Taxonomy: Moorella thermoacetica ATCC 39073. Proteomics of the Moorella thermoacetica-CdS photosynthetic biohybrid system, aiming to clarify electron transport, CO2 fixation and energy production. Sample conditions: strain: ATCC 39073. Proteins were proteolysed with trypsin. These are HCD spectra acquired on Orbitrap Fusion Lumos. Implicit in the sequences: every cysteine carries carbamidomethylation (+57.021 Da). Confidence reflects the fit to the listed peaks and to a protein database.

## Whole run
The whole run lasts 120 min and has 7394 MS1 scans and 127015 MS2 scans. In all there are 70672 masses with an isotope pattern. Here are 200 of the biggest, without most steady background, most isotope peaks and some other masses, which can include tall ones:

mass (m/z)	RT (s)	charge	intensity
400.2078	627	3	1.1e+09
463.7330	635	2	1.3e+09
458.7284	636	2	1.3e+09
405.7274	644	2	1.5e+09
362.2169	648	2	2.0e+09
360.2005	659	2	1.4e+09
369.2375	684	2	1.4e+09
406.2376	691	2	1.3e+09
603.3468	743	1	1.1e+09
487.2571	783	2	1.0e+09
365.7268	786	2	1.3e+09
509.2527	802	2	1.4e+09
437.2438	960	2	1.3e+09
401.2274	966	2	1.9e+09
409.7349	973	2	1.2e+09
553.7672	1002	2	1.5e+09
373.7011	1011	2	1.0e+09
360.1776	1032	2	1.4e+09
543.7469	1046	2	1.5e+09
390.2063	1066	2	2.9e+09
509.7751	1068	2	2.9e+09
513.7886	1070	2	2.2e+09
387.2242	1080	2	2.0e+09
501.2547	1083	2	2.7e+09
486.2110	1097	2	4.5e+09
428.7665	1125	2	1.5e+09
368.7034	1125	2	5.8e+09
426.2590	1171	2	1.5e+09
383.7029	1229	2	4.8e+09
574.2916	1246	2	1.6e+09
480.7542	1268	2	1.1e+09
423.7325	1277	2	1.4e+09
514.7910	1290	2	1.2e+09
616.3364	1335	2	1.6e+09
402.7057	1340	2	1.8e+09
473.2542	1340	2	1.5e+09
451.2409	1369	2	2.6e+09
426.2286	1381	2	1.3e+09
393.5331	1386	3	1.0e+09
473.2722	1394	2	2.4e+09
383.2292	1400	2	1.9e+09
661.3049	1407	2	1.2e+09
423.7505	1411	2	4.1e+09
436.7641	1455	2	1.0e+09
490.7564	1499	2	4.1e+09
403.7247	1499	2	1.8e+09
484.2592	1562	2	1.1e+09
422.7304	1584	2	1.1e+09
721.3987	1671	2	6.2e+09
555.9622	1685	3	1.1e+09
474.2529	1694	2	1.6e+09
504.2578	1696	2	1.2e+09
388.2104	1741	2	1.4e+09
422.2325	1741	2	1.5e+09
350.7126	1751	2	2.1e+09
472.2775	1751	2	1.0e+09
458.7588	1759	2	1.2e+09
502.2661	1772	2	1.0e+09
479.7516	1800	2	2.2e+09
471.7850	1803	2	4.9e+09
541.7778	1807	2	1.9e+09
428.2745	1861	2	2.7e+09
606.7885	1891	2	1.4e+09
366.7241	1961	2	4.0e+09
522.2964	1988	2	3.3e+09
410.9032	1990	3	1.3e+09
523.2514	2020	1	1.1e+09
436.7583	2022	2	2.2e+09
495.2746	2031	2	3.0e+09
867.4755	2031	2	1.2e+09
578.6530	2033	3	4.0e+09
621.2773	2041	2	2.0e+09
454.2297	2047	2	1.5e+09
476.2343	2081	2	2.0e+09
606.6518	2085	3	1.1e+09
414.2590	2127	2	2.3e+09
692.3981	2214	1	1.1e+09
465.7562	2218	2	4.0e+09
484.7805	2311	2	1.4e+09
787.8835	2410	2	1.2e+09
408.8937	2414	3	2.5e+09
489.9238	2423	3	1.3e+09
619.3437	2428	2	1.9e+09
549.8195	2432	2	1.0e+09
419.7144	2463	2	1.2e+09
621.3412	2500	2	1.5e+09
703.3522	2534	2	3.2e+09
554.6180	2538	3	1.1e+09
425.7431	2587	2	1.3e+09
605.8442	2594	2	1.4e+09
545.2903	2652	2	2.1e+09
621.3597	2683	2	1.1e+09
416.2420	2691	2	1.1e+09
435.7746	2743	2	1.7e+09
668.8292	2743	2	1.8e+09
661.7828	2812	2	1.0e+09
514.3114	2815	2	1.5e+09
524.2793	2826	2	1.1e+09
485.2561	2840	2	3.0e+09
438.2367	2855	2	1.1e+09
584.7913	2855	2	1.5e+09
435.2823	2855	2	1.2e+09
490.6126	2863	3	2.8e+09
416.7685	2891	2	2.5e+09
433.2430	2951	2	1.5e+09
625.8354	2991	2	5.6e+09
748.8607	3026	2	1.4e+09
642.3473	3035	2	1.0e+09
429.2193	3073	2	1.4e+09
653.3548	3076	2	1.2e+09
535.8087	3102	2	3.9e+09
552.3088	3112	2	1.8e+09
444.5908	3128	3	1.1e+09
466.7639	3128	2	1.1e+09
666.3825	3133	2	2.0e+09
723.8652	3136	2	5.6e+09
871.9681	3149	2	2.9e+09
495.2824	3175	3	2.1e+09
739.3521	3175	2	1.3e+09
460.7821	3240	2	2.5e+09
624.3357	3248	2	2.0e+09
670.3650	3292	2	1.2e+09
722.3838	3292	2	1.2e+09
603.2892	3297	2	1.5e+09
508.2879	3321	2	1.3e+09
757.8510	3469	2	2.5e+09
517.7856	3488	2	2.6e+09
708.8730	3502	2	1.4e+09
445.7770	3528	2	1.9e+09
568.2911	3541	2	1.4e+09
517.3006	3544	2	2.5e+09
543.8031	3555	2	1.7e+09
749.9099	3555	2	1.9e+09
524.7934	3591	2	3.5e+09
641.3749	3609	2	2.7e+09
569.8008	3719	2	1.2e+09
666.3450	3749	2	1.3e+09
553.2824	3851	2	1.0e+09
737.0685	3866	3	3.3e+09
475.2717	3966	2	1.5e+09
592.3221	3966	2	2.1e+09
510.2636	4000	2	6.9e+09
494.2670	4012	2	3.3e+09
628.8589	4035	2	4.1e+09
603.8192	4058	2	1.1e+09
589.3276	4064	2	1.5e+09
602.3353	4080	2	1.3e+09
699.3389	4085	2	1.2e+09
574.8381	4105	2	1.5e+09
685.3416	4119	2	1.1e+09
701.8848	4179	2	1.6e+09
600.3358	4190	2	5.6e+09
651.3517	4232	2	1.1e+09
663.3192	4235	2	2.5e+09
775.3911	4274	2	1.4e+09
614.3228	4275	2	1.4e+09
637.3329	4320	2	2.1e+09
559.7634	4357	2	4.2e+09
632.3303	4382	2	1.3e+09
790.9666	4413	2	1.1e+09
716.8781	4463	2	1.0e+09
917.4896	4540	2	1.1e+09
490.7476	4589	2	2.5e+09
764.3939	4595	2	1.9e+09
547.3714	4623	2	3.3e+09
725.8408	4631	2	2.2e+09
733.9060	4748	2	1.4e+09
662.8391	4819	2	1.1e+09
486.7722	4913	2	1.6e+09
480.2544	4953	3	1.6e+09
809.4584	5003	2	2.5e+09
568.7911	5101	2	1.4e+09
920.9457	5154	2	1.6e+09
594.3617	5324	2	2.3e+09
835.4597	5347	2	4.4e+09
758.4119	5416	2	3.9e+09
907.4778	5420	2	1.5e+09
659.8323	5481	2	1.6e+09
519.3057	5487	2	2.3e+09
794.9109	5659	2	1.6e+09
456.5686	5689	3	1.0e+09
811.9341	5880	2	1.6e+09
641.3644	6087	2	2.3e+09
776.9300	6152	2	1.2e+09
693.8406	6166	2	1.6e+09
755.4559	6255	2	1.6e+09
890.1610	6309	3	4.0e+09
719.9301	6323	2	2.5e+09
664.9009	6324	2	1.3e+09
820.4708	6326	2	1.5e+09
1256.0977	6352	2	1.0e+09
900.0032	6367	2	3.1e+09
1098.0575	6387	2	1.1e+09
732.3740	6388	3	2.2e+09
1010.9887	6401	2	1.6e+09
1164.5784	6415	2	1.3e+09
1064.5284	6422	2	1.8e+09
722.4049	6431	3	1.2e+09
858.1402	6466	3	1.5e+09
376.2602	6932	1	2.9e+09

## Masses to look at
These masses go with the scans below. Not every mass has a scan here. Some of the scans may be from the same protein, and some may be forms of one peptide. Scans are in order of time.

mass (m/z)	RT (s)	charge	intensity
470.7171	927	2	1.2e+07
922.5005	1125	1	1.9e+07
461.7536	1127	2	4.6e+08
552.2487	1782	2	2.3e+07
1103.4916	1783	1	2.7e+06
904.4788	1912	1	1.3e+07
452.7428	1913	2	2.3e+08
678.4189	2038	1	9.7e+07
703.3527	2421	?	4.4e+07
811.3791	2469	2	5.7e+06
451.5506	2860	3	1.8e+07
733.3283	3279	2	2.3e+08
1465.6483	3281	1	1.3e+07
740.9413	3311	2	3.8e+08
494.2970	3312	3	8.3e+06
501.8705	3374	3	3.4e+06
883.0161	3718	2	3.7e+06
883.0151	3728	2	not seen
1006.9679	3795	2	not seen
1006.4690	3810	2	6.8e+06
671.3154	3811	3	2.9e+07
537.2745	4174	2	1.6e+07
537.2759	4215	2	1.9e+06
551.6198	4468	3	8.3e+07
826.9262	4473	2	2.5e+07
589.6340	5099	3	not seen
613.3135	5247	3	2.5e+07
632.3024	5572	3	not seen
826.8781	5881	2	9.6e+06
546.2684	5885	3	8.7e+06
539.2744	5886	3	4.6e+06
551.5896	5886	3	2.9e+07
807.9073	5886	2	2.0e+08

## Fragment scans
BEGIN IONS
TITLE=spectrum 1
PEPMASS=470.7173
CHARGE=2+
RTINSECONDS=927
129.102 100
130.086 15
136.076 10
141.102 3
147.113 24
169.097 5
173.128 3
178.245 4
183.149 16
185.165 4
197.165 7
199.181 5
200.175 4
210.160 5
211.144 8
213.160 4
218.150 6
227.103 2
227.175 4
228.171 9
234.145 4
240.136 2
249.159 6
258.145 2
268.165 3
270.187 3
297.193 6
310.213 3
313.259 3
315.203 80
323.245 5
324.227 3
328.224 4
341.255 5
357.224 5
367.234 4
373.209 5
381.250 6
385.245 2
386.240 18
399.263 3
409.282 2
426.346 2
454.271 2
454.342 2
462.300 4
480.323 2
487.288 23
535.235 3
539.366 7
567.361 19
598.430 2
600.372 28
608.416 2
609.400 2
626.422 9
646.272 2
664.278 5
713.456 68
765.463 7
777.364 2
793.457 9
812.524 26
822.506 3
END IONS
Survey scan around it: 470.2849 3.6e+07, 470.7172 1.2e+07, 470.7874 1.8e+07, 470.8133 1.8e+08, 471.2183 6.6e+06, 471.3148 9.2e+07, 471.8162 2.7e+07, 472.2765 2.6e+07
Fragment assignments: 129.10 y_1-18, 130.09 y_1-17, 136.08 imm(Y), 147.11 y_1, 234.15 y_2, 249.16 a_2, 535.24 y_5, 646.27 y_6-18, 664.28 y_6, 777.36 y_7
Best match: YLEGEDSK, 80%

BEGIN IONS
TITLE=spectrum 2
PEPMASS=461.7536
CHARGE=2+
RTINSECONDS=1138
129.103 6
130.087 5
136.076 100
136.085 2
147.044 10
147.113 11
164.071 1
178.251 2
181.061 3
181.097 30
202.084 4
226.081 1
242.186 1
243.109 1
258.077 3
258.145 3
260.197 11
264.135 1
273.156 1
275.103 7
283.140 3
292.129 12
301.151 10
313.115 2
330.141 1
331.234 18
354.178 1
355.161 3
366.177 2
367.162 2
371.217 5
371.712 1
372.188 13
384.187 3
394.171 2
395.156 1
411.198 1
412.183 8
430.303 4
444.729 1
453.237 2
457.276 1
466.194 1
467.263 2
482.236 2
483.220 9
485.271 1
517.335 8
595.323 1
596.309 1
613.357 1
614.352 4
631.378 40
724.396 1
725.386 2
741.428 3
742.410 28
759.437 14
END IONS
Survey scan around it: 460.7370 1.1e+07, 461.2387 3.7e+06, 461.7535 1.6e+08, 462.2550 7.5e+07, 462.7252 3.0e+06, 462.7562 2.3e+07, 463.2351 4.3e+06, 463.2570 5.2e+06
Fragment assignments: 129.10 y_1-18, 130.09 y_1-17, 136.08 imm(Y), 147.11 y_1, 202.08 internal NS, 242.19 y_2-18, 243.11 internal QN, 258.15 internal SVA, 260.20 y_2, 264.14 a_2, 275.10 b_2-17, 283.14 internal NSV-18, 292.13 b_2, 301.15 internal NSV, 330.14 internal QNS, 331.23 y_3, 371.22 y_7-18(2+), 371.71 y_7-17(2+), 372.19 internal NSVA, 430.30 y_4, 453.24 precursor-17(2+), 517.34 y_5, 614.35 y_6-17, 631.38 y_6, 741.43 y_7-18, 742.41 y_7-17, 759.44 y_7
Best match: YQNSVALK, 99%

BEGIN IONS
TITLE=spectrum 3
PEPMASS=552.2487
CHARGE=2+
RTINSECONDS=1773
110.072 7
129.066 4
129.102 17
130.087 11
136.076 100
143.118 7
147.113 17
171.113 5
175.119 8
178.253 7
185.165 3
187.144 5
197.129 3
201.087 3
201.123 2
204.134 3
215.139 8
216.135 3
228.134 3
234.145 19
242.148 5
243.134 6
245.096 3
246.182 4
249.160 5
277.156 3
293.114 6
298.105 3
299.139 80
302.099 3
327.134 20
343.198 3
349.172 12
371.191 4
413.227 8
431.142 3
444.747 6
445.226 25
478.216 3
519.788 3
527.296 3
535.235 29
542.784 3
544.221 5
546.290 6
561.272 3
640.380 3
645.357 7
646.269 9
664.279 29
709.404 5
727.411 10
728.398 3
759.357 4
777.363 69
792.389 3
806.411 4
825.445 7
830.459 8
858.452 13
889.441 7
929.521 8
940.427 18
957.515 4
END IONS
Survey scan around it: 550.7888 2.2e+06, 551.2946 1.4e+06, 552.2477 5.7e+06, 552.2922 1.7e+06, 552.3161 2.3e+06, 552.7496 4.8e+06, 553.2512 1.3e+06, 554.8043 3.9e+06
Fragment assignments: 129.10 y_1-18, 130.09 y_1-17, 136.08 imm(Y), 147.11 y_1, 215.14 internal LE-28, 216.14 y_2-18, 234.15 y_2, 243.13 internal LE, 249.16 internal YL-28, 277.16 internal YL, 299.14 a_2, 302.10 internal GED, 327.13 b_2, 349.17 y_3, 431.14 internal EGED, 478.22 y_4, 535.24 y_5, 646.27 y_6-18, 664.28 y_6, 759.36 y_7-18, 777.36 y_7, 940.43 y_8
Best match: YYLEGEDSK, 99%

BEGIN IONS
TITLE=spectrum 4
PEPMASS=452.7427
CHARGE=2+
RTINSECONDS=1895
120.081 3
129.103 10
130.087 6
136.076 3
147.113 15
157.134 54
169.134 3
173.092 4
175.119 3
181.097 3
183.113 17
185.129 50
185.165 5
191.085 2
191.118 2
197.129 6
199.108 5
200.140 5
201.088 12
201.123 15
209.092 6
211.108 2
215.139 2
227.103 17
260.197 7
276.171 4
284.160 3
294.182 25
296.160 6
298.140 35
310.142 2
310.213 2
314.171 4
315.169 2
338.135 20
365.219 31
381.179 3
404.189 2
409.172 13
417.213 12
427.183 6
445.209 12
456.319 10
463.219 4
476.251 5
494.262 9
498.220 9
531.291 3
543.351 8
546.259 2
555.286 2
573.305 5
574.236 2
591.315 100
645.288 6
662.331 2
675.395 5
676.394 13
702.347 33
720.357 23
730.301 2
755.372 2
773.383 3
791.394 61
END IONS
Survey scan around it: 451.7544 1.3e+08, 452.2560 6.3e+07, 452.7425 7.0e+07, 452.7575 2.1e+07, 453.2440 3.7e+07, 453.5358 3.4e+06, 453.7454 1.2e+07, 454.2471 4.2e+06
Fragment assignments: 120.08 imm(F), 129.10 y_1-18, 130.09 y_1-17, 147.11 y_1, 157.13 a_2, 173.09 internal AE-28, 185.13 b_2, 199.11 internal EP-28, 201.09 internal AE, 209.09 internal EP-18, 227.10 internal EP, 276.17 y_2-18, 294.18 y_2, 296.16 y_5(2+), 298.14 internal AEP, 314.17 b_3, 365.22 y_3, 427.18 internal AEPE, 445.21 internal PEAF, 476.25 y_4-18, 494.26 y_4, 573.31 y_5-18, 591.32 y_5, 702.35 y_6-18, 720.36 y_6, 773.38 y_7-18, 791.39 y_7
Best match: IAEPEAFK, 99%

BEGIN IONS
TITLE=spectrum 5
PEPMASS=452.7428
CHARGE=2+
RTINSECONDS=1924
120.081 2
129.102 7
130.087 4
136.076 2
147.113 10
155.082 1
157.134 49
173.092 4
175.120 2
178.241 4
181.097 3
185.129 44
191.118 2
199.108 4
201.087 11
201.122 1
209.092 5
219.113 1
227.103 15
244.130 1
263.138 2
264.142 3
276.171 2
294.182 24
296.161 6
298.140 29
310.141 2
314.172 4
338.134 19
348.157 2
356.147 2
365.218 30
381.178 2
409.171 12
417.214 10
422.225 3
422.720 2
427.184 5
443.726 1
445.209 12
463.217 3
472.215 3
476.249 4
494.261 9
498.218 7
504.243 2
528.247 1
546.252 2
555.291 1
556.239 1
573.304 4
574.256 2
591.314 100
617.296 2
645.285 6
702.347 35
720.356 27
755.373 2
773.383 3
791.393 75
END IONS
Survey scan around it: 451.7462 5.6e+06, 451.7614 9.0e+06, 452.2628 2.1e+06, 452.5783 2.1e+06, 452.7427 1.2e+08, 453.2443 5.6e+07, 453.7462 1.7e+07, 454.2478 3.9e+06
Same precursor as scan 4 and at about the same time. Shared peaks include scan 4's y_1, y_2, y_3, y_4, y_5, y_5(2+), y_6 and y_7.
Fragment assignments: 120.08 imm(F), 129.10 y_1-18, 130.09 y_1-17, 147.11 y_1, 157.13 a_2, 173.09 internal AE-28, 185.13 b_2, 191.12 internal AF-28, 199.11 internal EP-28, 201.09 internal AE, 209.09 internal EP-18, 219.11 internal AF, 227.10 internal EP, 276.17 y_2-18, 294.18 y_2, 296.16 y_5(2+), 298.14 internal AEP, 314.17 b_3, 338.13 internal EPE-18, 348.16 internal EAF, 356.15 internal EPE, 365.22 y_3, 427.18 internal AEPE, 445.21 internal PEAF, 476.25 y_4-18, 494.26 y_4, 573.30 y_5-18, 591.31 y_5, 702.35 y_6-18, 720.36 y_6, 773.38 y_7-18, 791.39 y_7
Best match: IAEPEAFK, 99%

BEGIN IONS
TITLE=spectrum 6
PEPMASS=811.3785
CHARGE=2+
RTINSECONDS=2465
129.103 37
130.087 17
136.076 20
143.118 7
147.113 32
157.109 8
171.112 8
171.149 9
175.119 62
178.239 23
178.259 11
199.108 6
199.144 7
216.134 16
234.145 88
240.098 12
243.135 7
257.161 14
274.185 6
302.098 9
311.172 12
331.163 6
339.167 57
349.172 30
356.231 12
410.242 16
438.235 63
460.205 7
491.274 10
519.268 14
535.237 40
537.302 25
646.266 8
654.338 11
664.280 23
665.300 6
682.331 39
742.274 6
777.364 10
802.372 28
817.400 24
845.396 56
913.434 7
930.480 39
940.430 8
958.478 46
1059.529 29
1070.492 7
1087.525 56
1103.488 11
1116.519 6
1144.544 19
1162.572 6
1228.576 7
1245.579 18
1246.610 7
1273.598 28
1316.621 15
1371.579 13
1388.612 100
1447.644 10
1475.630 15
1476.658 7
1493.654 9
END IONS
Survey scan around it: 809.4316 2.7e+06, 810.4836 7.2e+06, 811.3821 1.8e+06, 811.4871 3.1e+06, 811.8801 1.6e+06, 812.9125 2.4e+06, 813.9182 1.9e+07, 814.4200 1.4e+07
Compared with scan 3, this peptide measures about 518.26 Da heavier. Shared peaks include that scan's y_1, y_2, y_3, y_5, y_6, y_7 and y_8. Moved by the same mass: that scan's b_2 to 845.40 (b_7 here).
Fragment assignments: 129.10 y_1-18, 130.09 y_1-17, 136.08 imm(Y), 147.11 y_1, 216.13 y_2-18, 234.15 y_2, 243.14 internal LE, 302.10 internal GED, 331.16 y_3-18, 349.17 y_3, 460.21 y_4-18, 491.27 a_5, 519.27 b_5, 535.24 y_5, 646.27 y_6-18, 654.34 a_6, 664.28 y_6, 665.30 b_6-17, 682.33 b_6, 777.36 y_7, 802.37 precursor-18(2+), 817.40 a_7, 845.40 b_7, 930.48 a_8, 940.43 y_8, 958.48 b_8, 1059.53 a_9, 1070.49 b_9-17, 1087.53 b_9, 1103.49 y_9, 1144.54 b_10, 1273.60 b_11, 1371.58 b_12-17, 1388.61 b_12, 1447.64 y_13-18
Best match: RGAAYYYLEGEDSK, 99%

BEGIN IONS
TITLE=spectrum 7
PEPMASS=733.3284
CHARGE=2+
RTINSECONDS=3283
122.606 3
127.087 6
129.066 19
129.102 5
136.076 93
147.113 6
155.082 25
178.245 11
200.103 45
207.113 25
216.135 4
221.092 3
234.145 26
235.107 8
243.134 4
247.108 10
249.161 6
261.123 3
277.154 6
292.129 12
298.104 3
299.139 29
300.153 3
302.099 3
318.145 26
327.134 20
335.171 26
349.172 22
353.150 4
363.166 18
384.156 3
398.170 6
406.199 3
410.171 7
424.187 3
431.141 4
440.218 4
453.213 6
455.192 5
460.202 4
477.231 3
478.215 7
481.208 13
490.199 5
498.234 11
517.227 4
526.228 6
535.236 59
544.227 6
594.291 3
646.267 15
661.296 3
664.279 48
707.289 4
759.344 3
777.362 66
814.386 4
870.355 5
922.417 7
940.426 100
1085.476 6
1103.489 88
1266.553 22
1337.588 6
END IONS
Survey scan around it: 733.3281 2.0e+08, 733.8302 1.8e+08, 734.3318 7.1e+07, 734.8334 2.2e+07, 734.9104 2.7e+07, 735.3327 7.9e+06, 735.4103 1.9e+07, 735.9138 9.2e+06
Relative to scan 6, the neutral mass is about 156.10 Da lighter. The peaks in common include that scan's y_1, y_2, y_3, y_5, y_6, y_7, y_8 and y_9. Moved by the same mass: that scan's b_5 to 363.17 (b_4 here), b_6 to 526.23 (b_5 here).
Fragment assignments: 129.07 b_2, 129.10 y_1-18, 136.08 imm(Y), 147.11 y_1, 200.10 b_3, 207.11 internal AY-28, 216.14 y_2-18, 234.15 y_2, 235.11 internal AY, 243.13 internal LE, 249.16 internal YL-28, 277.15 internal YL, 299.14 internal YY-28, 300.15 internal LEG, 302.10 internal GED, 327.13 internal YY, 335.17 a_4, 349.17 y_3, 363.17 b_4, 398.17 internal AYY, 406.20 internal YLE, 431.14 internal EGED, 440.22 internal YYL, 460.20 y_4-18, 478.22 y_4, 490.20 internal YYY, 498.23 a_5, 517.23 y_5-18, 526.23 b_5, 535.24 y_5, 646.27 y_6-18, 664.28 y_6, 777.36 y_7, 922.42 y_8-18, 940.43 y_8, 1085.48 y_9-18, 1103.49 y_9, 1266.55 y_10, 1337.59 y_11
Best match: GAAYYYLEGEDSK, 99%

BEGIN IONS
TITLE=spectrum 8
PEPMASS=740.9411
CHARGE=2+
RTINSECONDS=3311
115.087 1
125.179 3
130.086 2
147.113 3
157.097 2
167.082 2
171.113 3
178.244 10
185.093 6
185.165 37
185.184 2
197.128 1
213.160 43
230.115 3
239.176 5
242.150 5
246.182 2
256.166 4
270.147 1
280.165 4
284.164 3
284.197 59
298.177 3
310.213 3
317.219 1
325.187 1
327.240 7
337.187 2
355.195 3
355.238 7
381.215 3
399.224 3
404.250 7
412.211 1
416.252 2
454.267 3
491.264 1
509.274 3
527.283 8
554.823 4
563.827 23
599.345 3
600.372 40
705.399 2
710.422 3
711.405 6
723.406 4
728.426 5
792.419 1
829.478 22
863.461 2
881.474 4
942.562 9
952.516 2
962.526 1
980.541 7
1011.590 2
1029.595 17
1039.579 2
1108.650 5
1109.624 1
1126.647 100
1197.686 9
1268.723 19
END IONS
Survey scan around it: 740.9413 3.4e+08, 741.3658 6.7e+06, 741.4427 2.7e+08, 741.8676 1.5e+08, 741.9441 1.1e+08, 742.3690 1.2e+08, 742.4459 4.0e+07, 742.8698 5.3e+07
Fragment assignments: 130.09 y_1-17, 147.11 y_1, 157.10 internal PS-28, 167.08 internal PS-18, 171.11 internal VA, 185.09 internal PS, 185.17 a_2, 197.13 internal PV, 213.16 b_2, 230.12 internal TQ, 242.15 internal VAA, 246.18 y_2, 280.17 internal PSL-18, 284.20 b_3, 298.18 internal PSL, 317.22 y_3, 325.19 internal QPV, 327.24 a_4, 355.20 internal PVSA, 355.24 b_4, 399.22 internal PSLT, 404.25 y_4, 454.27 internal PVSAV, 527.28 internal PSLTQ, 554.82 y_11-18(2+), 563.83 y_11(2+), 599.35 y_12(2+), 600.37 y_6, 710.42 y_7-18, 711.41 y_7-17, 728.43 y_7, 829.48 y_8, 942.56 y_9, 1011.59 y_10-18, 1029.60 y_10, 1109.62 y_11-17, 1126.65 y_11, 1197.69 y_12, 1268.72 y_13
Best match: LVAAPSLTQPVSAVK, 99%

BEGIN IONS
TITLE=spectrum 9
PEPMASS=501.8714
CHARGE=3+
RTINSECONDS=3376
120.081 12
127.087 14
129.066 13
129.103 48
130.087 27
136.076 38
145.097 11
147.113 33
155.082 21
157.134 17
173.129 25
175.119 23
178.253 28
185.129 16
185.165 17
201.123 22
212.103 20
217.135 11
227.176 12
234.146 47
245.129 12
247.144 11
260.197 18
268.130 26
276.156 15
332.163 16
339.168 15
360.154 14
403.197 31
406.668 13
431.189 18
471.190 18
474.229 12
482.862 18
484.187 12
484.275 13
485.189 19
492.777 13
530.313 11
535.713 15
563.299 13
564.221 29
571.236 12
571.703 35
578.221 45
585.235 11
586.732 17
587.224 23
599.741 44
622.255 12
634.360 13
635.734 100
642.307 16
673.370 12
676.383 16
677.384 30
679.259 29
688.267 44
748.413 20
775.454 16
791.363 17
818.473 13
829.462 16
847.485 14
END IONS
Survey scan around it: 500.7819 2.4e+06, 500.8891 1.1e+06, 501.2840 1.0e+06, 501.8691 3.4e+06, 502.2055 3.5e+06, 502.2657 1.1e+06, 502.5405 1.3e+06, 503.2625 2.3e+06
Fragment assignments: no ion series assigned
Best match: unknown

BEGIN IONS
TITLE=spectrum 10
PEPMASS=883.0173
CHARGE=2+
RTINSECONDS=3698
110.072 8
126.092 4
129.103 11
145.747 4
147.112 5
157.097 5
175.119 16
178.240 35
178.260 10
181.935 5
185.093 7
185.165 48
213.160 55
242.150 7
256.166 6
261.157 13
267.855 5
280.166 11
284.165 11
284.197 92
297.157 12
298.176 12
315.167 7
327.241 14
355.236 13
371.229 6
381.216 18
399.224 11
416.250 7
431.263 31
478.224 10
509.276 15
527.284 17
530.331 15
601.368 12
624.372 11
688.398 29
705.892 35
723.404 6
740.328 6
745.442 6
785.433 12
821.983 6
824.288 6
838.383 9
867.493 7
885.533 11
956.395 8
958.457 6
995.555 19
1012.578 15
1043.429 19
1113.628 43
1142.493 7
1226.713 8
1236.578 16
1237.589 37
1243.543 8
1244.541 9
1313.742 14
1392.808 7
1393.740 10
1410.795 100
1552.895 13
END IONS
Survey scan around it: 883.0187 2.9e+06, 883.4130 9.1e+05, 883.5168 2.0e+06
Compared with scan 8, the neutral mass is about 284.15 Da heavier. The peaks in common include that scan's b_2, b_3, b_4 and y_1. Moved by the same mass: that scan's y_2 to 530.33 (y_4 here), y_3 to 601.37 (y_5 here), y_4 to 688.40 (y_6 here), y_7 to 1012.58 (y_9 here), y_8 to 1113.63 (y_10 here).
Fragment assignments: 126.09 imm(K(ac)-17), 129.10 y_1-18, 147.11 y_1, 157.10 internal PS-28, 185.09 internal PS, 185.17 a_2, 213.16 b_2, 242.15 internal VAA, 261.16 y_2, 280.17 internal PSL-18, 284.20 b_3, 298.18 internal PSL, 327.24 a_4, 355.24 b_4, 399.22 internal PSLT, 431.26 y_3, 527.28 internal PSLTQ, 530.33 y_4, 601.37 y_5, 624.37 internal PVSAVK(ac), 688.40 y_6, 867.49 y_8-17, 995.56 y_9-17, 1012.58 y_9, 1113.63 y_10, 1226.71 y_11, 1313.74 y_12, 1410.80 y_13
Best match: LVAAPSLTQPVSAVK(ac)NK, 90%

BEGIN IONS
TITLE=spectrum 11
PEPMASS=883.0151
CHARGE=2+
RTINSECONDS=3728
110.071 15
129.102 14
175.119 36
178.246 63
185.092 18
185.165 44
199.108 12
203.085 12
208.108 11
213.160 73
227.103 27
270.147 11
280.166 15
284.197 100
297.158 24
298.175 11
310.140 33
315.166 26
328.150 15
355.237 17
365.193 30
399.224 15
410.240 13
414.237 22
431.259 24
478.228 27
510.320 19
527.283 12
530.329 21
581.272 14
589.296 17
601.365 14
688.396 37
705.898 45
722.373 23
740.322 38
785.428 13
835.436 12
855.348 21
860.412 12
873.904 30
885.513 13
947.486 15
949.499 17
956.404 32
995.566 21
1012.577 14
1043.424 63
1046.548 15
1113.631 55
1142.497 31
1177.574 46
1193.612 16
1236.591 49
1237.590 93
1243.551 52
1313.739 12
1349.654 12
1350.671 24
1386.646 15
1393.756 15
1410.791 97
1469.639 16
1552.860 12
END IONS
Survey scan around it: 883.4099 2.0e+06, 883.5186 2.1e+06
The same precursor as scan 10 and at about the same time. The peaks in common include scan 10's y_3, y_4, y_5, y_6, y_9, y_10, y_12 and y_13.
Fragment assignments: 129.10 y_1-18, 185.17 a_2, 213.16 b_2, 280.17 internal PSL-18, 284.20 b_3, 298.18 internal PSL, 355.24 b_4, 399.22 internal PSLT, 414.24 y_3-17, 431.26 y_3, 527.28 internal PSLTQ, 530.33 y_4, 601.37 y_5, 688.40 y_6, 705.90 y_13(2+), 1012.58 y_9, 1113.63 y_10, 1313.74 y_12, 1393.76 y_13-17, 1410.79 y_13, 1552.86 y_15
Best match: LVAAPSLTQPVSAVK(ac)NK, 90%

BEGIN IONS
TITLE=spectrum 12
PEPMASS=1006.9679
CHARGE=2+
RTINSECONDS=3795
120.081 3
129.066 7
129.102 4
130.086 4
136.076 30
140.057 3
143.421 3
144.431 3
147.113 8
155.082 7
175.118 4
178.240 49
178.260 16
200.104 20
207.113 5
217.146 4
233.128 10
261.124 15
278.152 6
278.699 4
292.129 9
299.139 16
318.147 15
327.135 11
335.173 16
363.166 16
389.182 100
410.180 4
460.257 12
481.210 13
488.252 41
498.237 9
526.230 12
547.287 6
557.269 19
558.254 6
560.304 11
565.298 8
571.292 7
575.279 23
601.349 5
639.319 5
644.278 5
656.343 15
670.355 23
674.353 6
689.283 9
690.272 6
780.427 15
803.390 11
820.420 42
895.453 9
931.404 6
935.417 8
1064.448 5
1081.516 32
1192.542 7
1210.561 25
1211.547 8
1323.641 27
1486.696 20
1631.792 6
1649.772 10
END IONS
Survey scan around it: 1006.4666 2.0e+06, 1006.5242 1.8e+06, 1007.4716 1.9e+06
Fragment assignments: 120.08 imm(F), 129.07 b_2, 129.10 y_1-18, 130.09 y_1-17, 136.08 imm(Y), 147.11 y_1, 200.10 b_3, 335.17 a_4, 363.17 b_4, 498.24 a_5, 526.23 b_5, 547.29 y_5-18, 565.30 y_5, 780.43 y_7, 895.45 y_8, 1081.52 y_10, 1192.54 y_11-18, 1210.56 y_11, 1323.64 y_12, 1486.70 y_13, 1649.77 y_14
Best match: GAAYYYLEGEDSKGDFVK at M+1, 99%

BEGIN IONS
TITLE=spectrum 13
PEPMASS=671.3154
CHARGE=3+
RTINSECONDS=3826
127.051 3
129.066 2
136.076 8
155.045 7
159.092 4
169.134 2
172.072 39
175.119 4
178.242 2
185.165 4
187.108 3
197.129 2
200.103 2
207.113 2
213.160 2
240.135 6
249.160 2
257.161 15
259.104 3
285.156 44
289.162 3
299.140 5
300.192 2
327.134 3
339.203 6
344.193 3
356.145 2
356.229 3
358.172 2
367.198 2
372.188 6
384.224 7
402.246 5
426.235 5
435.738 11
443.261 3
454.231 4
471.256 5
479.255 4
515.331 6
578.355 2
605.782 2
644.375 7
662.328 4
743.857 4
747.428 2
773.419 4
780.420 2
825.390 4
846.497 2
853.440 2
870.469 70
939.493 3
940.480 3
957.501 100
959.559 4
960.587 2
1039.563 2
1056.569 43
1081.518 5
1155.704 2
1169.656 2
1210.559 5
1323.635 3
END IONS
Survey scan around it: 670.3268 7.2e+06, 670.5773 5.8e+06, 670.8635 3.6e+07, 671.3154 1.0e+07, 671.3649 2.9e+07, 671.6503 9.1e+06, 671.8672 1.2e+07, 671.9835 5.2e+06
Relative to scan 7, this peptide measures about 546.28 Da heavier. The peaks in common include that scan's b_2 and b_3. Shifted by that mass: that scan's y_2 to 780.42 (y_7 here), y_5 to 1081.52 (y_10 here), y_6 to 1210.56 (y_11 here), y_7 to 1323.64 (y_12 here).
Fragment assignments: 129.07 b_2, 136.08 imm(Y), 197.13 y_3(2+), 200.10 b_3, 605.78 y_11(2+), 662.33 y_12(2+), 743.86 y_13(2+), 780.42 y_7, 825.39 y_14(2+), 1081.52 y_10, 1210.56 y_11, 1323.64 y_12
Best match: GAAYYYLEGEDSKGDFVK, 90%
Another precursor seems to contribute: GNIVSPEEIINR, 2+, precursor 670.86. Ions: 172.07 b_2, 175.12 y_1, 285.16 b_3, 289.16 y_2, 384.22 b_4, 402.25 y_3, 471.26 b_5, 515.33 y_4, 644.38 y_5, 773.42 y_6, 870.47 y_7, 957.50 y_8, 1056.57 y_9, 1169.66 y_10

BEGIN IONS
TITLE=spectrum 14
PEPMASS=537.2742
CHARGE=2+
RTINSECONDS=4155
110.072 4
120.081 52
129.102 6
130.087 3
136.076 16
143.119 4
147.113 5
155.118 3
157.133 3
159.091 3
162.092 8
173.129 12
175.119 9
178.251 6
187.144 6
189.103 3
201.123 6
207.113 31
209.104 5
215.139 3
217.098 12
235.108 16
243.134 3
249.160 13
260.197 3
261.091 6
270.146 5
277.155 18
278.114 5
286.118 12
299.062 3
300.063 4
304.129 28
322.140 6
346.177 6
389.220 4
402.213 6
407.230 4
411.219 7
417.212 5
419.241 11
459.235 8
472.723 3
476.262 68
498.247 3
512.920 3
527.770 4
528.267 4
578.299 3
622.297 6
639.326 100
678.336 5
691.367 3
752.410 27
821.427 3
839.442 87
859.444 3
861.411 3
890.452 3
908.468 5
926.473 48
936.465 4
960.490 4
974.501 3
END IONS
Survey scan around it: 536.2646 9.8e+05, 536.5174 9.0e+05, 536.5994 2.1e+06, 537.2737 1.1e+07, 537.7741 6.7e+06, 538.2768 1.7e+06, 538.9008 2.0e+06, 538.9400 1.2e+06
Fragment assignments: 120.08 imm(F), 136.08 imm(Y), 173.13 internal SL-28, 175.12 y_1, 201.12 internal SL, 207.11 a_2, 217.10 b_2-18, 235.11 b_2, 249.16 internal LY-28, 277.16 internal LY, 304.13 b_3-18, 322.14 b_3, 402.21 y_3-17, 411.22 y_7-18(2+), 417.21 b_4-18, 419.24 y_3, 459.24 y_4-17, 476.26 y_4, 528.27 precursor-18(2+), 622.30 y_5-17, 639.33 y_5, 752.41 y_6, 821.43 y_7-18, 839.44 y_7, 908.47 y_8-18, 926.47 y_8
Best match: FSSLYGPFR, 99%

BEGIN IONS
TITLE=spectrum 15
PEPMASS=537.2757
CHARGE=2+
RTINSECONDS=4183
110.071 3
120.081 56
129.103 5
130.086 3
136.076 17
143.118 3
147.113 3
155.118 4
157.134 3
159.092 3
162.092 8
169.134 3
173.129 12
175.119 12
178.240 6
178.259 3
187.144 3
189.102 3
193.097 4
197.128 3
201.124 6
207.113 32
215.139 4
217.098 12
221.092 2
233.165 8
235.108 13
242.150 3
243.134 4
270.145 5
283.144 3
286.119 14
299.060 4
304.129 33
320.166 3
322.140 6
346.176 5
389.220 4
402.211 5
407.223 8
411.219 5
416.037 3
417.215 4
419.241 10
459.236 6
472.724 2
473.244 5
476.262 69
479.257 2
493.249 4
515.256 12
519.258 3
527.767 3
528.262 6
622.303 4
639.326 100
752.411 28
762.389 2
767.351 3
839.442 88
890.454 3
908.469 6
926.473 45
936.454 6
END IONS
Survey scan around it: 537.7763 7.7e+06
Same precursor as scan 14 and at about the same time. Shared peaks include that scan's b_3, y_1, y_3, y_4, y_5, y_6, y_7 and y_8.
Fragment assignments: 120.08 imm(F), 136.08 imm(Y), 173.13 internal SL-28, 175.12 y_1, 193.10 internal YG-28, 201.12 internal SL, 207.11 a_2, 217.10 b_2-18, 221.09 internal YG, 235.11 b_2, 304.13 b_3-18, 320.17 y_5(2+), 322.14 b_3, 402.21 y_3-17, 411.22 y_7-18(2+), 417.22 b_4-18, 419.24 y_3, 459.24 y_4-17, 476.26 y_4, 622.30 y_5-17, 639.33 y_5, 752.41 y_6, 839.44 y_7, 908.47 y_8-18, 926.47 y_8
Best match: FSSLYGPFR, 99%

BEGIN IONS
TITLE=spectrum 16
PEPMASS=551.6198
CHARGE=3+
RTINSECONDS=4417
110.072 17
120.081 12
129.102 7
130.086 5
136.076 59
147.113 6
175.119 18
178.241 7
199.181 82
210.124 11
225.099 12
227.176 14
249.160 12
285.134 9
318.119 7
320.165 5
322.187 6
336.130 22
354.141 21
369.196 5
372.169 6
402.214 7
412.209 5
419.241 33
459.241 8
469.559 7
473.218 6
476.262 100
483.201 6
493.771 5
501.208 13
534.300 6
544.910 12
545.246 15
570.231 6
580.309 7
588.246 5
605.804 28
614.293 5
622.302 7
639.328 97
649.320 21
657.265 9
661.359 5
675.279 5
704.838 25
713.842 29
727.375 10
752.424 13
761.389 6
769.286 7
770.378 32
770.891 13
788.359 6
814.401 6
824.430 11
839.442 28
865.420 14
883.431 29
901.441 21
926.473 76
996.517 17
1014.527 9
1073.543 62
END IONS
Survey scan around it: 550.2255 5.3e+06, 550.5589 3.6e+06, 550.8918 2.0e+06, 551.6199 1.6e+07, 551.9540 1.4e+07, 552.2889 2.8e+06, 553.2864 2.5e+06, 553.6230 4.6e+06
Against scan 15, this peptide measures about 579.30 Da heavier. Recurring here: scan 15's y_1, y_3, y_4, y_5, y_5(2+), y_7 and y_8. Shifted by that mass: scan 15's b_3 to 901.44 (b_8 here).
Fragment assignments: 110.07 imm(H), 120.08 imm(F), 136.08 imm(Y), 175.12 y_1, 199.18 a_2, 210.12 y_3(2+), 225.10 internal SH, 227.18 b_2, 285.13 internal HF, 320.17 y_5(2+), 322.19 y_2, 336.13 internal ESH-18, 354.14 internal ESH, 372.17 internal SHF, 402.21 y_3-17, 419.24 y_3, 476.26 y_4, 501.21 internal ESHF, 580.31 b_5, 605.80 y_10(2+), 622.30 y_5-17, 639.33 y_5, 649.32 y_11(2+), 704.84 y_12-18(2+), 713.84 y_12(2+), 727.38 b_6, 770.38 y_13(2+), 839.44 y_7, 883.43 b_8-18, 901.44 b_8, 926.47 y_8, 996.52 b_9-18, 1014.53 b_9, 1073.54 y_9
Best match: LIESHFSSLYGPFR, 99%

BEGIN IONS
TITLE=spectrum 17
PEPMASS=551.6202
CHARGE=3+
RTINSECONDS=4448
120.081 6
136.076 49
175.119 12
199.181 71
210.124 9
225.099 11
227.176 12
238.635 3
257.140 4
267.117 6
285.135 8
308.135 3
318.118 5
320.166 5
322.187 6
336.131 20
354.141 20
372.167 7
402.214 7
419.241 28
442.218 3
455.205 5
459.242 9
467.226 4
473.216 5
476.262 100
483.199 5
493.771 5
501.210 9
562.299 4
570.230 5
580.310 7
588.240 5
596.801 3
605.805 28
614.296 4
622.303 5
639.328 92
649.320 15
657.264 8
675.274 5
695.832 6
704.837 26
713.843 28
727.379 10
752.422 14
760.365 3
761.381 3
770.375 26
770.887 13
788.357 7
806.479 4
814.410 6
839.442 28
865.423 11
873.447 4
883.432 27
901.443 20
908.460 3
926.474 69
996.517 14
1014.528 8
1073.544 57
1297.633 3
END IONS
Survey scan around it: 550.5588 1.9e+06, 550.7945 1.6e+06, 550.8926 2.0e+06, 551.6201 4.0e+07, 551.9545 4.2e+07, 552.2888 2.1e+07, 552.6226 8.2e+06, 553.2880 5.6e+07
The same precursor as scan 16. The peaks in common include that scan's y_5, y_5(2+), y_7, y_8, y_9, y_10(2+), y_11(2+) and y_12(2+).
Fragment assignments: 120.08 imm(F), 136.08 imm(Y), 175.12 y_1, 199.18 a_2, 210.12 y_3(2+), 225.10 internal SH, 227.18 b_2, 238.64 y_4(2+), 257.14 internal HF-28, 285.14 internal HF, 320.17 y_5(2+), 322.19 y_2, 336.13 internal ESH-18, 354.14 internal ESH, 372.17 internal SHF, 402.21 y_3-17, 419.24 y_3, 442.22 b_8-18(2+), 467.23 internal IESH, 476.26 y_4, 501.21 internal ESHF, 562.30 b_5-18, 580.31 b_5, 596.80 y_10-18(2+), 605.81 y_10(2+), 622.30 y_5-17, 639.33 y_5, 649.32 y_11(2+), 704.84 y_12-18(2+), 713.84 y_12(2+), 727.38 b_6, 761.38 y_13-18(2+), 814.41 b_7, 839.44 y_7, 873.45 a_8, 883.43 b_8-18, 901.44 b_8, 908.46 y_8-18, 926.47 y_8, 996.52 b_9-18, 1014.53 b_9, 1073.54 y_9, 1297.63 y_11
Best match: LIESHFSSLYGPFR, 99%

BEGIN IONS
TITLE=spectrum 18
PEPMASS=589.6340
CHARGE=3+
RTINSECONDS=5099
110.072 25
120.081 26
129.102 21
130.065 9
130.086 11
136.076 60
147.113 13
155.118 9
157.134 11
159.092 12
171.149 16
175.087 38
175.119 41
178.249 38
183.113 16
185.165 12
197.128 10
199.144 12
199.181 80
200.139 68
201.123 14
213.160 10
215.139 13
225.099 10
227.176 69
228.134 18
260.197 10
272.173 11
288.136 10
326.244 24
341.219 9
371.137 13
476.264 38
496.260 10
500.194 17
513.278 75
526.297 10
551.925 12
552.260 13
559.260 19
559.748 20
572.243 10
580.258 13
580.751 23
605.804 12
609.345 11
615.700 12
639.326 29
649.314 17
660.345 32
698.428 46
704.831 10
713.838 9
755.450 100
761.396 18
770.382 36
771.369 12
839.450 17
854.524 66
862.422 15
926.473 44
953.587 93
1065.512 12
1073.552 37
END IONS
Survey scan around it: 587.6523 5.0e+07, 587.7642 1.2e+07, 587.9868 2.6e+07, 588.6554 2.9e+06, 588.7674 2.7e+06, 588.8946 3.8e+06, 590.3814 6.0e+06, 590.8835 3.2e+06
Relative to scan 17, this peptide measures about 114.04 Da heavier. The peaks in common include scan 17's y_4, y_5, y_7, y_8, y_9, y_10(2+), y_11(2+) and y_12(2+). Shifted by that mass: that scan's b_2 to 341.22 (b_3 here).
Fragment assignments: 110.07 imm(H), 120.08 imm(F), 136.08 imm(Y), 175.12 y_1, 200.14 a_2, 228.13 b_2, 341.22 b_3, 476.26 y_4, 605.80 y_10(2+), 639.33 y_5, 649.31 y_11(2+), 704.83 y_12-18(2+), 713.84 y_12(2+), 770.38 y_13(2+), 839.45 y_7, 926.47 y_8, 1073.55 y_9
Best match: NLIESHFSSLYGPFR, 99%

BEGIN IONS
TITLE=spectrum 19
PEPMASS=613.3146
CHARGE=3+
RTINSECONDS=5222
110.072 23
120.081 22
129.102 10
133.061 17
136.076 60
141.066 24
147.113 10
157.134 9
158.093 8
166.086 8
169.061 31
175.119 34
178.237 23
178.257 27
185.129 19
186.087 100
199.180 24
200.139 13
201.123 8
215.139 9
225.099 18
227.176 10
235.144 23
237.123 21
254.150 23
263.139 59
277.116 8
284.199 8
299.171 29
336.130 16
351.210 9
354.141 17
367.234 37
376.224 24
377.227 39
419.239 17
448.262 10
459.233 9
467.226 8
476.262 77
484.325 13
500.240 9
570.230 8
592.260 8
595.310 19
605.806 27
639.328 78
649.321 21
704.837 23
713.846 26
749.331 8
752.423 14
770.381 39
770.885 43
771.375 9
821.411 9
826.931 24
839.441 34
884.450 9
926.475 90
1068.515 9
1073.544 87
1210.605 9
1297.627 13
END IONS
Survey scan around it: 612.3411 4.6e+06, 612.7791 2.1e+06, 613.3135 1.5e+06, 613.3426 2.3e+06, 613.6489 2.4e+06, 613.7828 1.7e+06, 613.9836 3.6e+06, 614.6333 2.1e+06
Against scan 18, this peptide measures about 71.04 Da heavier. Recurring here: scan 18's y_5, y_7, y_8, y_9, y_10(2+), y_11(2+), y_12(2+) and y_13(2+). Shifted by that mass: that scan's b_2 to 299.17 (b_3 here).
Fragment assignments: 110.07 imm(H), 120.08 imm(F), 136.08 imm(Y), 158.09 a_2, 169.06 b_2-17, 175.12 y_1, 186.09 b_2, 199.18 internal LI-28, 201.12 internal SL, 225.10 internal SH, 227.18 internal LI, 299.17 b_3, 336.13 internal ESH-18, 354.14 internal ESH, 419.24 y_3, 459.23 y_4-17, 467.23 internal IESH, 476.26 y_4, 605.81 y_10(2+), 639.33 y_5, 649.32 y_11(2+), 704.84 y_12-18(2+), 713.85 y_12(2+), 770.38 y_13(2+), 770.89 y_13(2+)+i, 826.93 y_14(2+), 839.44 y_7, 926.48 y_8, 1068.52 b_10-18, 1073.54 y_9, 1210.61 y_10, 1297.63 y_11
Best match: ANLIESHFSSLYGPFR, 99%

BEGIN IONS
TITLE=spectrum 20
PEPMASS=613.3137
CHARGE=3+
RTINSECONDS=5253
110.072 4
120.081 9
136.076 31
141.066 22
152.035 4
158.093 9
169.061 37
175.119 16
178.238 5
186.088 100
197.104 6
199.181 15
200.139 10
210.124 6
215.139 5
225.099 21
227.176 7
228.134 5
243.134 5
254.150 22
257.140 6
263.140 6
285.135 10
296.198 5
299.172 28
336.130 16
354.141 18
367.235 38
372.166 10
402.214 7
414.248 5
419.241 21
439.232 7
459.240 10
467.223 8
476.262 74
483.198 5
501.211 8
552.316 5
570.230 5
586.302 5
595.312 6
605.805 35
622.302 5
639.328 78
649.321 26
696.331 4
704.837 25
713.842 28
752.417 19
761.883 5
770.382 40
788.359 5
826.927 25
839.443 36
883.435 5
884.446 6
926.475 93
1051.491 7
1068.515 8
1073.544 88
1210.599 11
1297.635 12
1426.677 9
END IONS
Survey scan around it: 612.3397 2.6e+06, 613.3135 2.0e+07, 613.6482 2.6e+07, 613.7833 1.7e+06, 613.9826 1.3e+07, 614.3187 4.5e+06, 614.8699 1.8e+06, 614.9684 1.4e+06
The same precursor as scan 19. The peaks in common include that scan's y_9, y_10, y_10(2+), y_11, y_11(2+), y_12(2+), y_13(2+) and y_14(2+).
Fragment assignments: 110.07 imm(H), 120.08 imm(F), 136.08 imm(Y), 158.09 a_2, 169.06 b_2-17, 175.12 y_1, 186.09 b_2, 197.10 internal SH-28, 199.18 internal LI-28, 200.14 internal NL-28, 210.12 y_3(2+), 215.14 internal IE-28, 225.10 internal SH, 227.18 internal LI, 228.13 internal NL, 243.13 internal IE, 257.14 internal HF-28, 285.14 internal HF, 299.17 b_3, 336.13 internal ESH-18, 354.14 internal ESH, 372.17 internal SHF, 402.21 y_3-17, 419.24 y_3, 459.24 y_4-17, 467.22 internal IESH, 476.26 y_4, 501.21 internal ESHF, 605.81 y_10(2+), 622.30 y_5-17, 639.33 y_5, 649.32 y_11(2+), 704.84 y_12-18(2+), 713.84 y_12(2+), 752.42 y_6, 770.38 y_13(2+), 826.93 y_14(2+), 839.44 y_7, 926.48 y_8, 1068.52 b_10-18, 1073.54 y_9, 1210.60 y_10, 1297.64 y_11, 1426.68 y_12
Best match: ANLIESHFSSLYGPFR, 99%

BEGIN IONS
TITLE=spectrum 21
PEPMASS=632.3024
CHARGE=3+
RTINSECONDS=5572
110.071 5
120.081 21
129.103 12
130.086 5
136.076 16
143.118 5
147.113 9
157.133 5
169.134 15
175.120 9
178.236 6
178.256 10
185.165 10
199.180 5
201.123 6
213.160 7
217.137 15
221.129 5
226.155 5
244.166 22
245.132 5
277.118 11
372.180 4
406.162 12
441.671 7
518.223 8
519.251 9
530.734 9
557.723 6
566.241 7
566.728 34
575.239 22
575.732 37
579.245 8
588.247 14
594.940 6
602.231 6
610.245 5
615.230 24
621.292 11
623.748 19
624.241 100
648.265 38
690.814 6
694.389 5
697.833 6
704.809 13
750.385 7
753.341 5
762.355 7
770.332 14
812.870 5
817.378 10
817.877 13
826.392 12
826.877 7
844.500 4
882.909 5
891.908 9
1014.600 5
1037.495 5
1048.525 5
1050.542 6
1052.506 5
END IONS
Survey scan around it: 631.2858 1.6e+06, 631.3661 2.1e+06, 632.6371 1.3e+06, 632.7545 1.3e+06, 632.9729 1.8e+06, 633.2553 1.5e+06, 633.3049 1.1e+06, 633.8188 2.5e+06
Fragment assignments: no ion series assigned
Best match: no peptide assigned

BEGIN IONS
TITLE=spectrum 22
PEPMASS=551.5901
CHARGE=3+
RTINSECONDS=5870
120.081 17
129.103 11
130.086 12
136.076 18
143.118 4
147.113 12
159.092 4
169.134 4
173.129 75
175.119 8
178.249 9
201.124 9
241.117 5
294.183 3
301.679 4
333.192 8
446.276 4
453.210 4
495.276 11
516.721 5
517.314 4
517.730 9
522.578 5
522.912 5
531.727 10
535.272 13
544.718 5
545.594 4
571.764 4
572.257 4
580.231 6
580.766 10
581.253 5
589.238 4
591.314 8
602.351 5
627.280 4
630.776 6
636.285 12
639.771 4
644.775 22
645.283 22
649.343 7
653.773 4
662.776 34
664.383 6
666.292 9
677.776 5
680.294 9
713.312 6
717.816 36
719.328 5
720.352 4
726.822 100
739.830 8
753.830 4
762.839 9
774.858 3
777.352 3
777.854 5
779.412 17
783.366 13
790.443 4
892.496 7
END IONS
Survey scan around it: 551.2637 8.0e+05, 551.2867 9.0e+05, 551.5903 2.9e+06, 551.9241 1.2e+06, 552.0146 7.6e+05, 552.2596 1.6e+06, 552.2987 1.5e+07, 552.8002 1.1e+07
Relative to scan 5, this peptide measures about 748.28 Da heavier. The peaks in common include scan 5's y_1, y_2 and y_5.
Fragment assignments: 120.08 imm(F), 129.10 y_1-18, 130.09 y_1-17, 136.08 imm(Y), 147.11 y_1, 173.13 a_2, 201.12 b_2, 294.18 y_2, 522.58 y_13(3+), 522.91 y_13(3+)+i, 571.76 y_10-18(2+), 572.26 y_10-17(2+), 580.77 y_10(2+), 591.31 y_5, 636.29 y_11-18(2+), 717.82 y_12-18(2+), 726.82 y_12(2+), 774.86 y_13-17(2+), 783.37 y_13(2+)
Best match: SLYEAFIAEPEAFK plus a calcium ion in place of two protons (+37.947 Da), site not determined, 90%

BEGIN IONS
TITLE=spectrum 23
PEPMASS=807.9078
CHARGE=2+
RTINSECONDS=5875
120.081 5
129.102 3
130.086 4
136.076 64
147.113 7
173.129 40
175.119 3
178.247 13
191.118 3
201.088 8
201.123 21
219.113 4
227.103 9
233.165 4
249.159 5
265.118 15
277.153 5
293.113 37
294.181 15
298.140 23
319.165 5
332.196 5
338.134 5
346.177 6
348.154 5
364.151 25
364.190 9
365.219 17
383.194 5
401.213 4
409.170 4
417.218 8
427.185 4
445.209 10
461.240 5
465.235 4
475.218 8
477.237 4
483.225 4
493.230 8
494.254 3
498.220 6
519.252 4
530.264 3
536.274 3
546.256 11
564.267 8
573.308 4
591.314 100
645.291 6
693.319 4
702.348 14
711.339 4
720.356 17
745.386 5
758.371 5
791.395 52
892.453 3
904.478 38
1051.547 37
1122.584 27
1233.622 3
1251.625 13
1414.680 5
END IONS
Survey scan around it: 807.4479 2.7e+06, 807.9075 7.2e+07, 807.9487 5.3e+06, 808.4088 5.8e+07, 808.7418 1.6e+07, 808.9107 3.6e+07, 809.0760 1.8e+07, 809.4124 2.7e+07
Against scan 22, this peptide measures about 37.95 Da lighter. Shared peaks include that scan's b_2, y_1, y_2 and y_5.
Fragment assignments: 120.08 imm(F), 129.10 y_1-18, 130.09 y_1-17, 136.08 imm(Y), 147.11 y_1, 173.13 a_2, 191.12 internal AF-28, 201.09 internal EA, 201.12 b_2, 219.11 internal AF, 227.10 internal EP, 265.12 internal YE-28, 277.15 y_2-17, 293.11 internal YE, 294.18 y_2, 298.14 internal AEP, 332.20 internal AFI, 346.18 b_3-18, 348.15 internal EAF, 364.15 internal YEA, 364.19 b_3, 365.22 y_3, 427.19 internal AEPE, 445.21 internal PEAF, 461.24 internal EAFI, 465.24 a_4, 475.22 b_4-18, 477.24 y_4-17, 493.23 b_4, 536.27 a_5, 546.26 b_5-18, 564.27 b_5, 573.31 y_5-18, 591.31 y_5, 693.32 b_6-18, 702.35 y_6-18, 711.34 b_6, 720.36 y_6, 791.40 y_7, 904.48 y_8, 1051.55 y_9, 1122.58 y_10, 1233.62 y_11-18, 1251.63 y_11, 1414.68 y_12
Best match: SLYEAFIAEPEAFK, 99%

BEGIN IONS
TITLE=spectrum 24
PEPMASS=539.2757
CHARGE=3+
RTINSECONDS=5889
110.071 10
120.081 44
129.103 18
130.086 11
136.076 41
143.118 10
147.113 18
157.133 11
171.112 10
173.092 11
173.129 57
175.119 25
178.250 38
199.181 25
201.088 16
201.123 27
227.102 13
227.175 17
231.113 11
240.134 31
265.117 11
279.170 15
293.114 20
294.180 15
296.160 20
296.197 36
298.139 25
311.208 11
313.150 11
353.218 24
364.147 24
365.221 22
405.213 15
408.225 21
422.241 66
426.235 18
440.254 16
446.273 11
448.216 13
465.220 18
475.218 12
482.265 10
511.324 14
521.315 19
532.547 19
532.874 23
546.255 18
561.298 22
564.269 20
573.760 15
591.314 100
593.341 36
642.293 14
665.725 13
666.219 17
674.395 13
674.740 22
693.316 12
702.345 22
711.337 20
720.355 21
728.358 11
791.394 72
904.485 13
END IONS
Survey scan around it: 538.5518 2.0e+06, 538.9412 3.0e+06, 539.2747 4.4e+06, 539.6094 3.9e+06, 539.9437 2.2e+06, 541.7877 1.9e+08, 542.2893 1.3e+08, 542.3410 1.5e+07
Fragment assignments: 120.08 imm(F), 129.10 y_1-18, 130.09 y_1-17, 136.08 imm(Y), 147.11 y_1, 173.13 a_2, 201.12 b_2, 294.18 y_2, 296.16 y_5(2+), 298.14 internal AEP, 364.15 internal YEA, 365.22 y_3, 475.22 b_4-18, 546.26 b_5-18, 564.27 b_5, 591.31 y_5, 693.32 b_6-18, 702.35 y_6-18, 711.34 b_6, 720.36 y_6, 791.39 y_7, 904.49 y_8
Best match: SLYEAFIAEPEAFK at M+1, 99%

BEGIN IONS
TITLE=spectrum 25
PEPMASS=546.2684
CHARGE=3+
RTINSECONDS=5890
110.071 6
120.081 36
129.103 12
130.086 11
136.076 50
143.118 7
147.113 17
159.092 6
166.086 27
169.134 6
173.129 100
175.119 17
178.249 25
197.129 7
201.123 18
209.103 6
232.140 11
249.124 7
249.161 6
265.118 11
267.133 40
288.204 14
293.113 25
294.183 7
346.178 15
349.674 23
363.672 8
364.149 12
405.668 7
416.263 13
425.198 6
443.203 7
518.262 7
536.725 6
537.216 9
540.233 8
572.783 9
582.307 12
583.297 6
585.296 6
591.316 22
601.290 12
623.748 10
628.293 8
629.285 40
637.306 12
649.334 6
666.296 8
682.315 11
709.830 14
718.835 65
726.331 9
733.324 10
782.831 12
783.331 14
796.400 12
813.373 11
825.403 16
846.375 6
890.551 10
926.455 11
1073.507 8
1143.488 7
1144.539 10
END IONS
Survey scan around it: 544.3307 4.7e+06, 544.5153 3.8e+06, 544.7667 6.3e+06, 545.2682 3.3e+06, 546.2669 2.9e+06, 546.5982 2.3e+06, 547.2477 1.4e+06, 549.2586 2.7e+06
Against scan 23, this peptide measures about 21.98 Da heavier. The peaks in common include that scan's b_2, y_1, y_2 and y_5. Moved by the same mass: that scan's y_7 to 813.37, y_8 to 926.46, y_9 to 1073.51.
Fragment assignments: 120.08 imm(F), 129.10 y_1-18, 130.09 y_1-17, 136.08 imm(Y), 147.11 y_1, 173.13 a_2, 201.12 b_2, 265.12 internal YE-28, 293.11 internal YE, 294.18 y_2, 346.18 b_3-18, 364.15 internal YEA, 572.78 y_10(2+), 591.32 y_5, 628.29 y_11-18(2+), 637.31 y_11(2+), 709.83 y_12-18(2+), 718.84 y_12(2+), 813.37 y_7, 926.46 y_8, 1073.51 y_9
Best match: SLYEAFIAEPEAFK + a sodium ion in place of a proton (+21.982 Da) (site open), 90%

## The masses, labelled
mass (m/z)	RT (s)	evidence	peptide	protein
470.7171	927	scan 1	YLEGEDSK (uncertain)	glucose-6-phosphate isomerase (Q2RL51), if the peptide is right
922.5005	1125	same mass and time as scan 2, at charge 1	YQNSVALK	glucose-6-phosphate isomerase (Q2RL51)
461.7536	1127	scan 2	YQNSVALK	glucose-6-phosphate isomerase (Q2RL51)
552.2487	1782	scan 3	YYLEGEDSK	glucose-6-phosphate isomerase (Q2RL51)
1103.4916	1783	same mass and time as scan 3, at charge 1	YYLEGEDSK	glucose-6-phosphate isomerase (Q2RL51)
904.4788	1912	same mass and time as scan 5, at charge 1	IAEPEAFK	glucose-6-phosphate isomerase (Q2RL51)
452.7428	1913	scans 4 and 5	IAEPEAFK	glucose-6-phosphate isomerase (Q2RL51)
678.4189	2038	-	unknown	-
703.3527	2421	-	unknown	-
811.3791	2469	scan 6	RGAAYYYLEGEDSK	glucose-6-phosphate isomerase (Q2RL51)
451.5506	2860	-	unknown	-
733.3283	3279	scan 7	GAAYYYLEGEDSK	glucose-6-phosphate isomerase (Q2RL51)
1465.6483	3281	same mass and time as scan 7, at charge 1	GAAYYYLEGEDSK	glucose-6-phosphate isomerase (Q2RL51)
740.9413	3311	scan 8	LVAAPSLTQPVSAVK	glucose-6-phosphate isomerase (Q2RL51)
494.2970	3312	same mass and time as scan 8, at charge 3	LVAAPSLTQPVSAVK	glucose-6-phosphate isomerase (Q2RL51)
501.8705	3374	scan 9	unknown	-
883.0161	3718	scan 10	LVAAPSLTQPVSAVK(ac)NK	glucose-6-phosphate isomerase (Q2RL51)
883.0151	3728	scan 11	LVAAPSLTQPVSAVK(ac)NK	glucose-6-phosphate isomerase (Q2RL51)
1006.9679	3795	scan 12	GAAYYYLEGEDSKGDFVK at M+1	glucose-6-phosphate isomerase (Q2RL51)
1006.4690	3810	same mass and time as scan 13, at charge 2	GAAYYYLEGEDSKGDFVK	glucose-6-phosphate isomerase (Q2RL51)
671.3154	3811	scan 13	GAAYYYLEGEDSKGDFVK	glucose-6-phosphate isomerase (Q2RL51)
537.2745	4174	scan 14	FSSLYGPFR	glucose-6-phosphate isomerase (Q2RL51)
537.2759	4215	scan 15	FSSLYGPFR	glucose-6-phosphate isomerase (Q2RL51)
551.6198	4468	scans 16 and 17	LIESHFSSLYGPFR	glucose-6-phosphate isomerase (Q2RL51)
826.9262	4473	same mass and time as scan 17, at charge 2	LIESHFSSLYGPFR	glucose-6-phosphate isomerase (Q2RL51)
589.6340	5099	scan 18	NLIESHFSSLYGPFR	glucose-6-phosphate isomerase (Q2RL51)
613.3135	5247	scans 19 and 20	ANLIESHFSSLYGPFR	glucose-6-phosphate isomerase (Q2RL51)
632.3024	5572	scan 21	unknown	-
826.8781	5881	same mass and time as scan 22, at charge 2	SLYEAFIAEPEAFK with a calcium ion in place of two protons (+37.947 Da) (unlocalised)	glucose-6-phosphate isomerase (Q2RL51)
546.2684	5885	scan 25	SLYEAFIAEPEAFK with a sodium ion in place of a proton (+21.982 Da) (unlocalised)	glucose-6-phosphate isomerase (Q2RL51)
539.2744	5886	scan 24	SLYEAFIAEPEAFK at M+1	glucose-6-phosphate isomerase (Q2RL51)
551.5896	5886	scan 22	SLYEAFIAEPEAFK plus a calcium ion in place of two protons (+37.947 Da), site not determined	glucose-6-phosphate isomerase (Q2RL51)
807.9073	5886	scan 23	SLYEAFIAEPEAFK	glucose-6-phosphate isomerase (Q2RL51)

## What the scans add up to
- Scans 2, 3, 4, 5, 6, 7, 8, 10, 11, 12, 13, 14, 15, 16, 17, 18, 19, 20, 22, 23, 24 and 25: 13 peptides of glucose-6-phosphate isomerase (Moth_0508, Q2RL51). These scans cover residues 163-178, 181-199 and 203-241 of its 244 residues. Scan 1 may belong here too.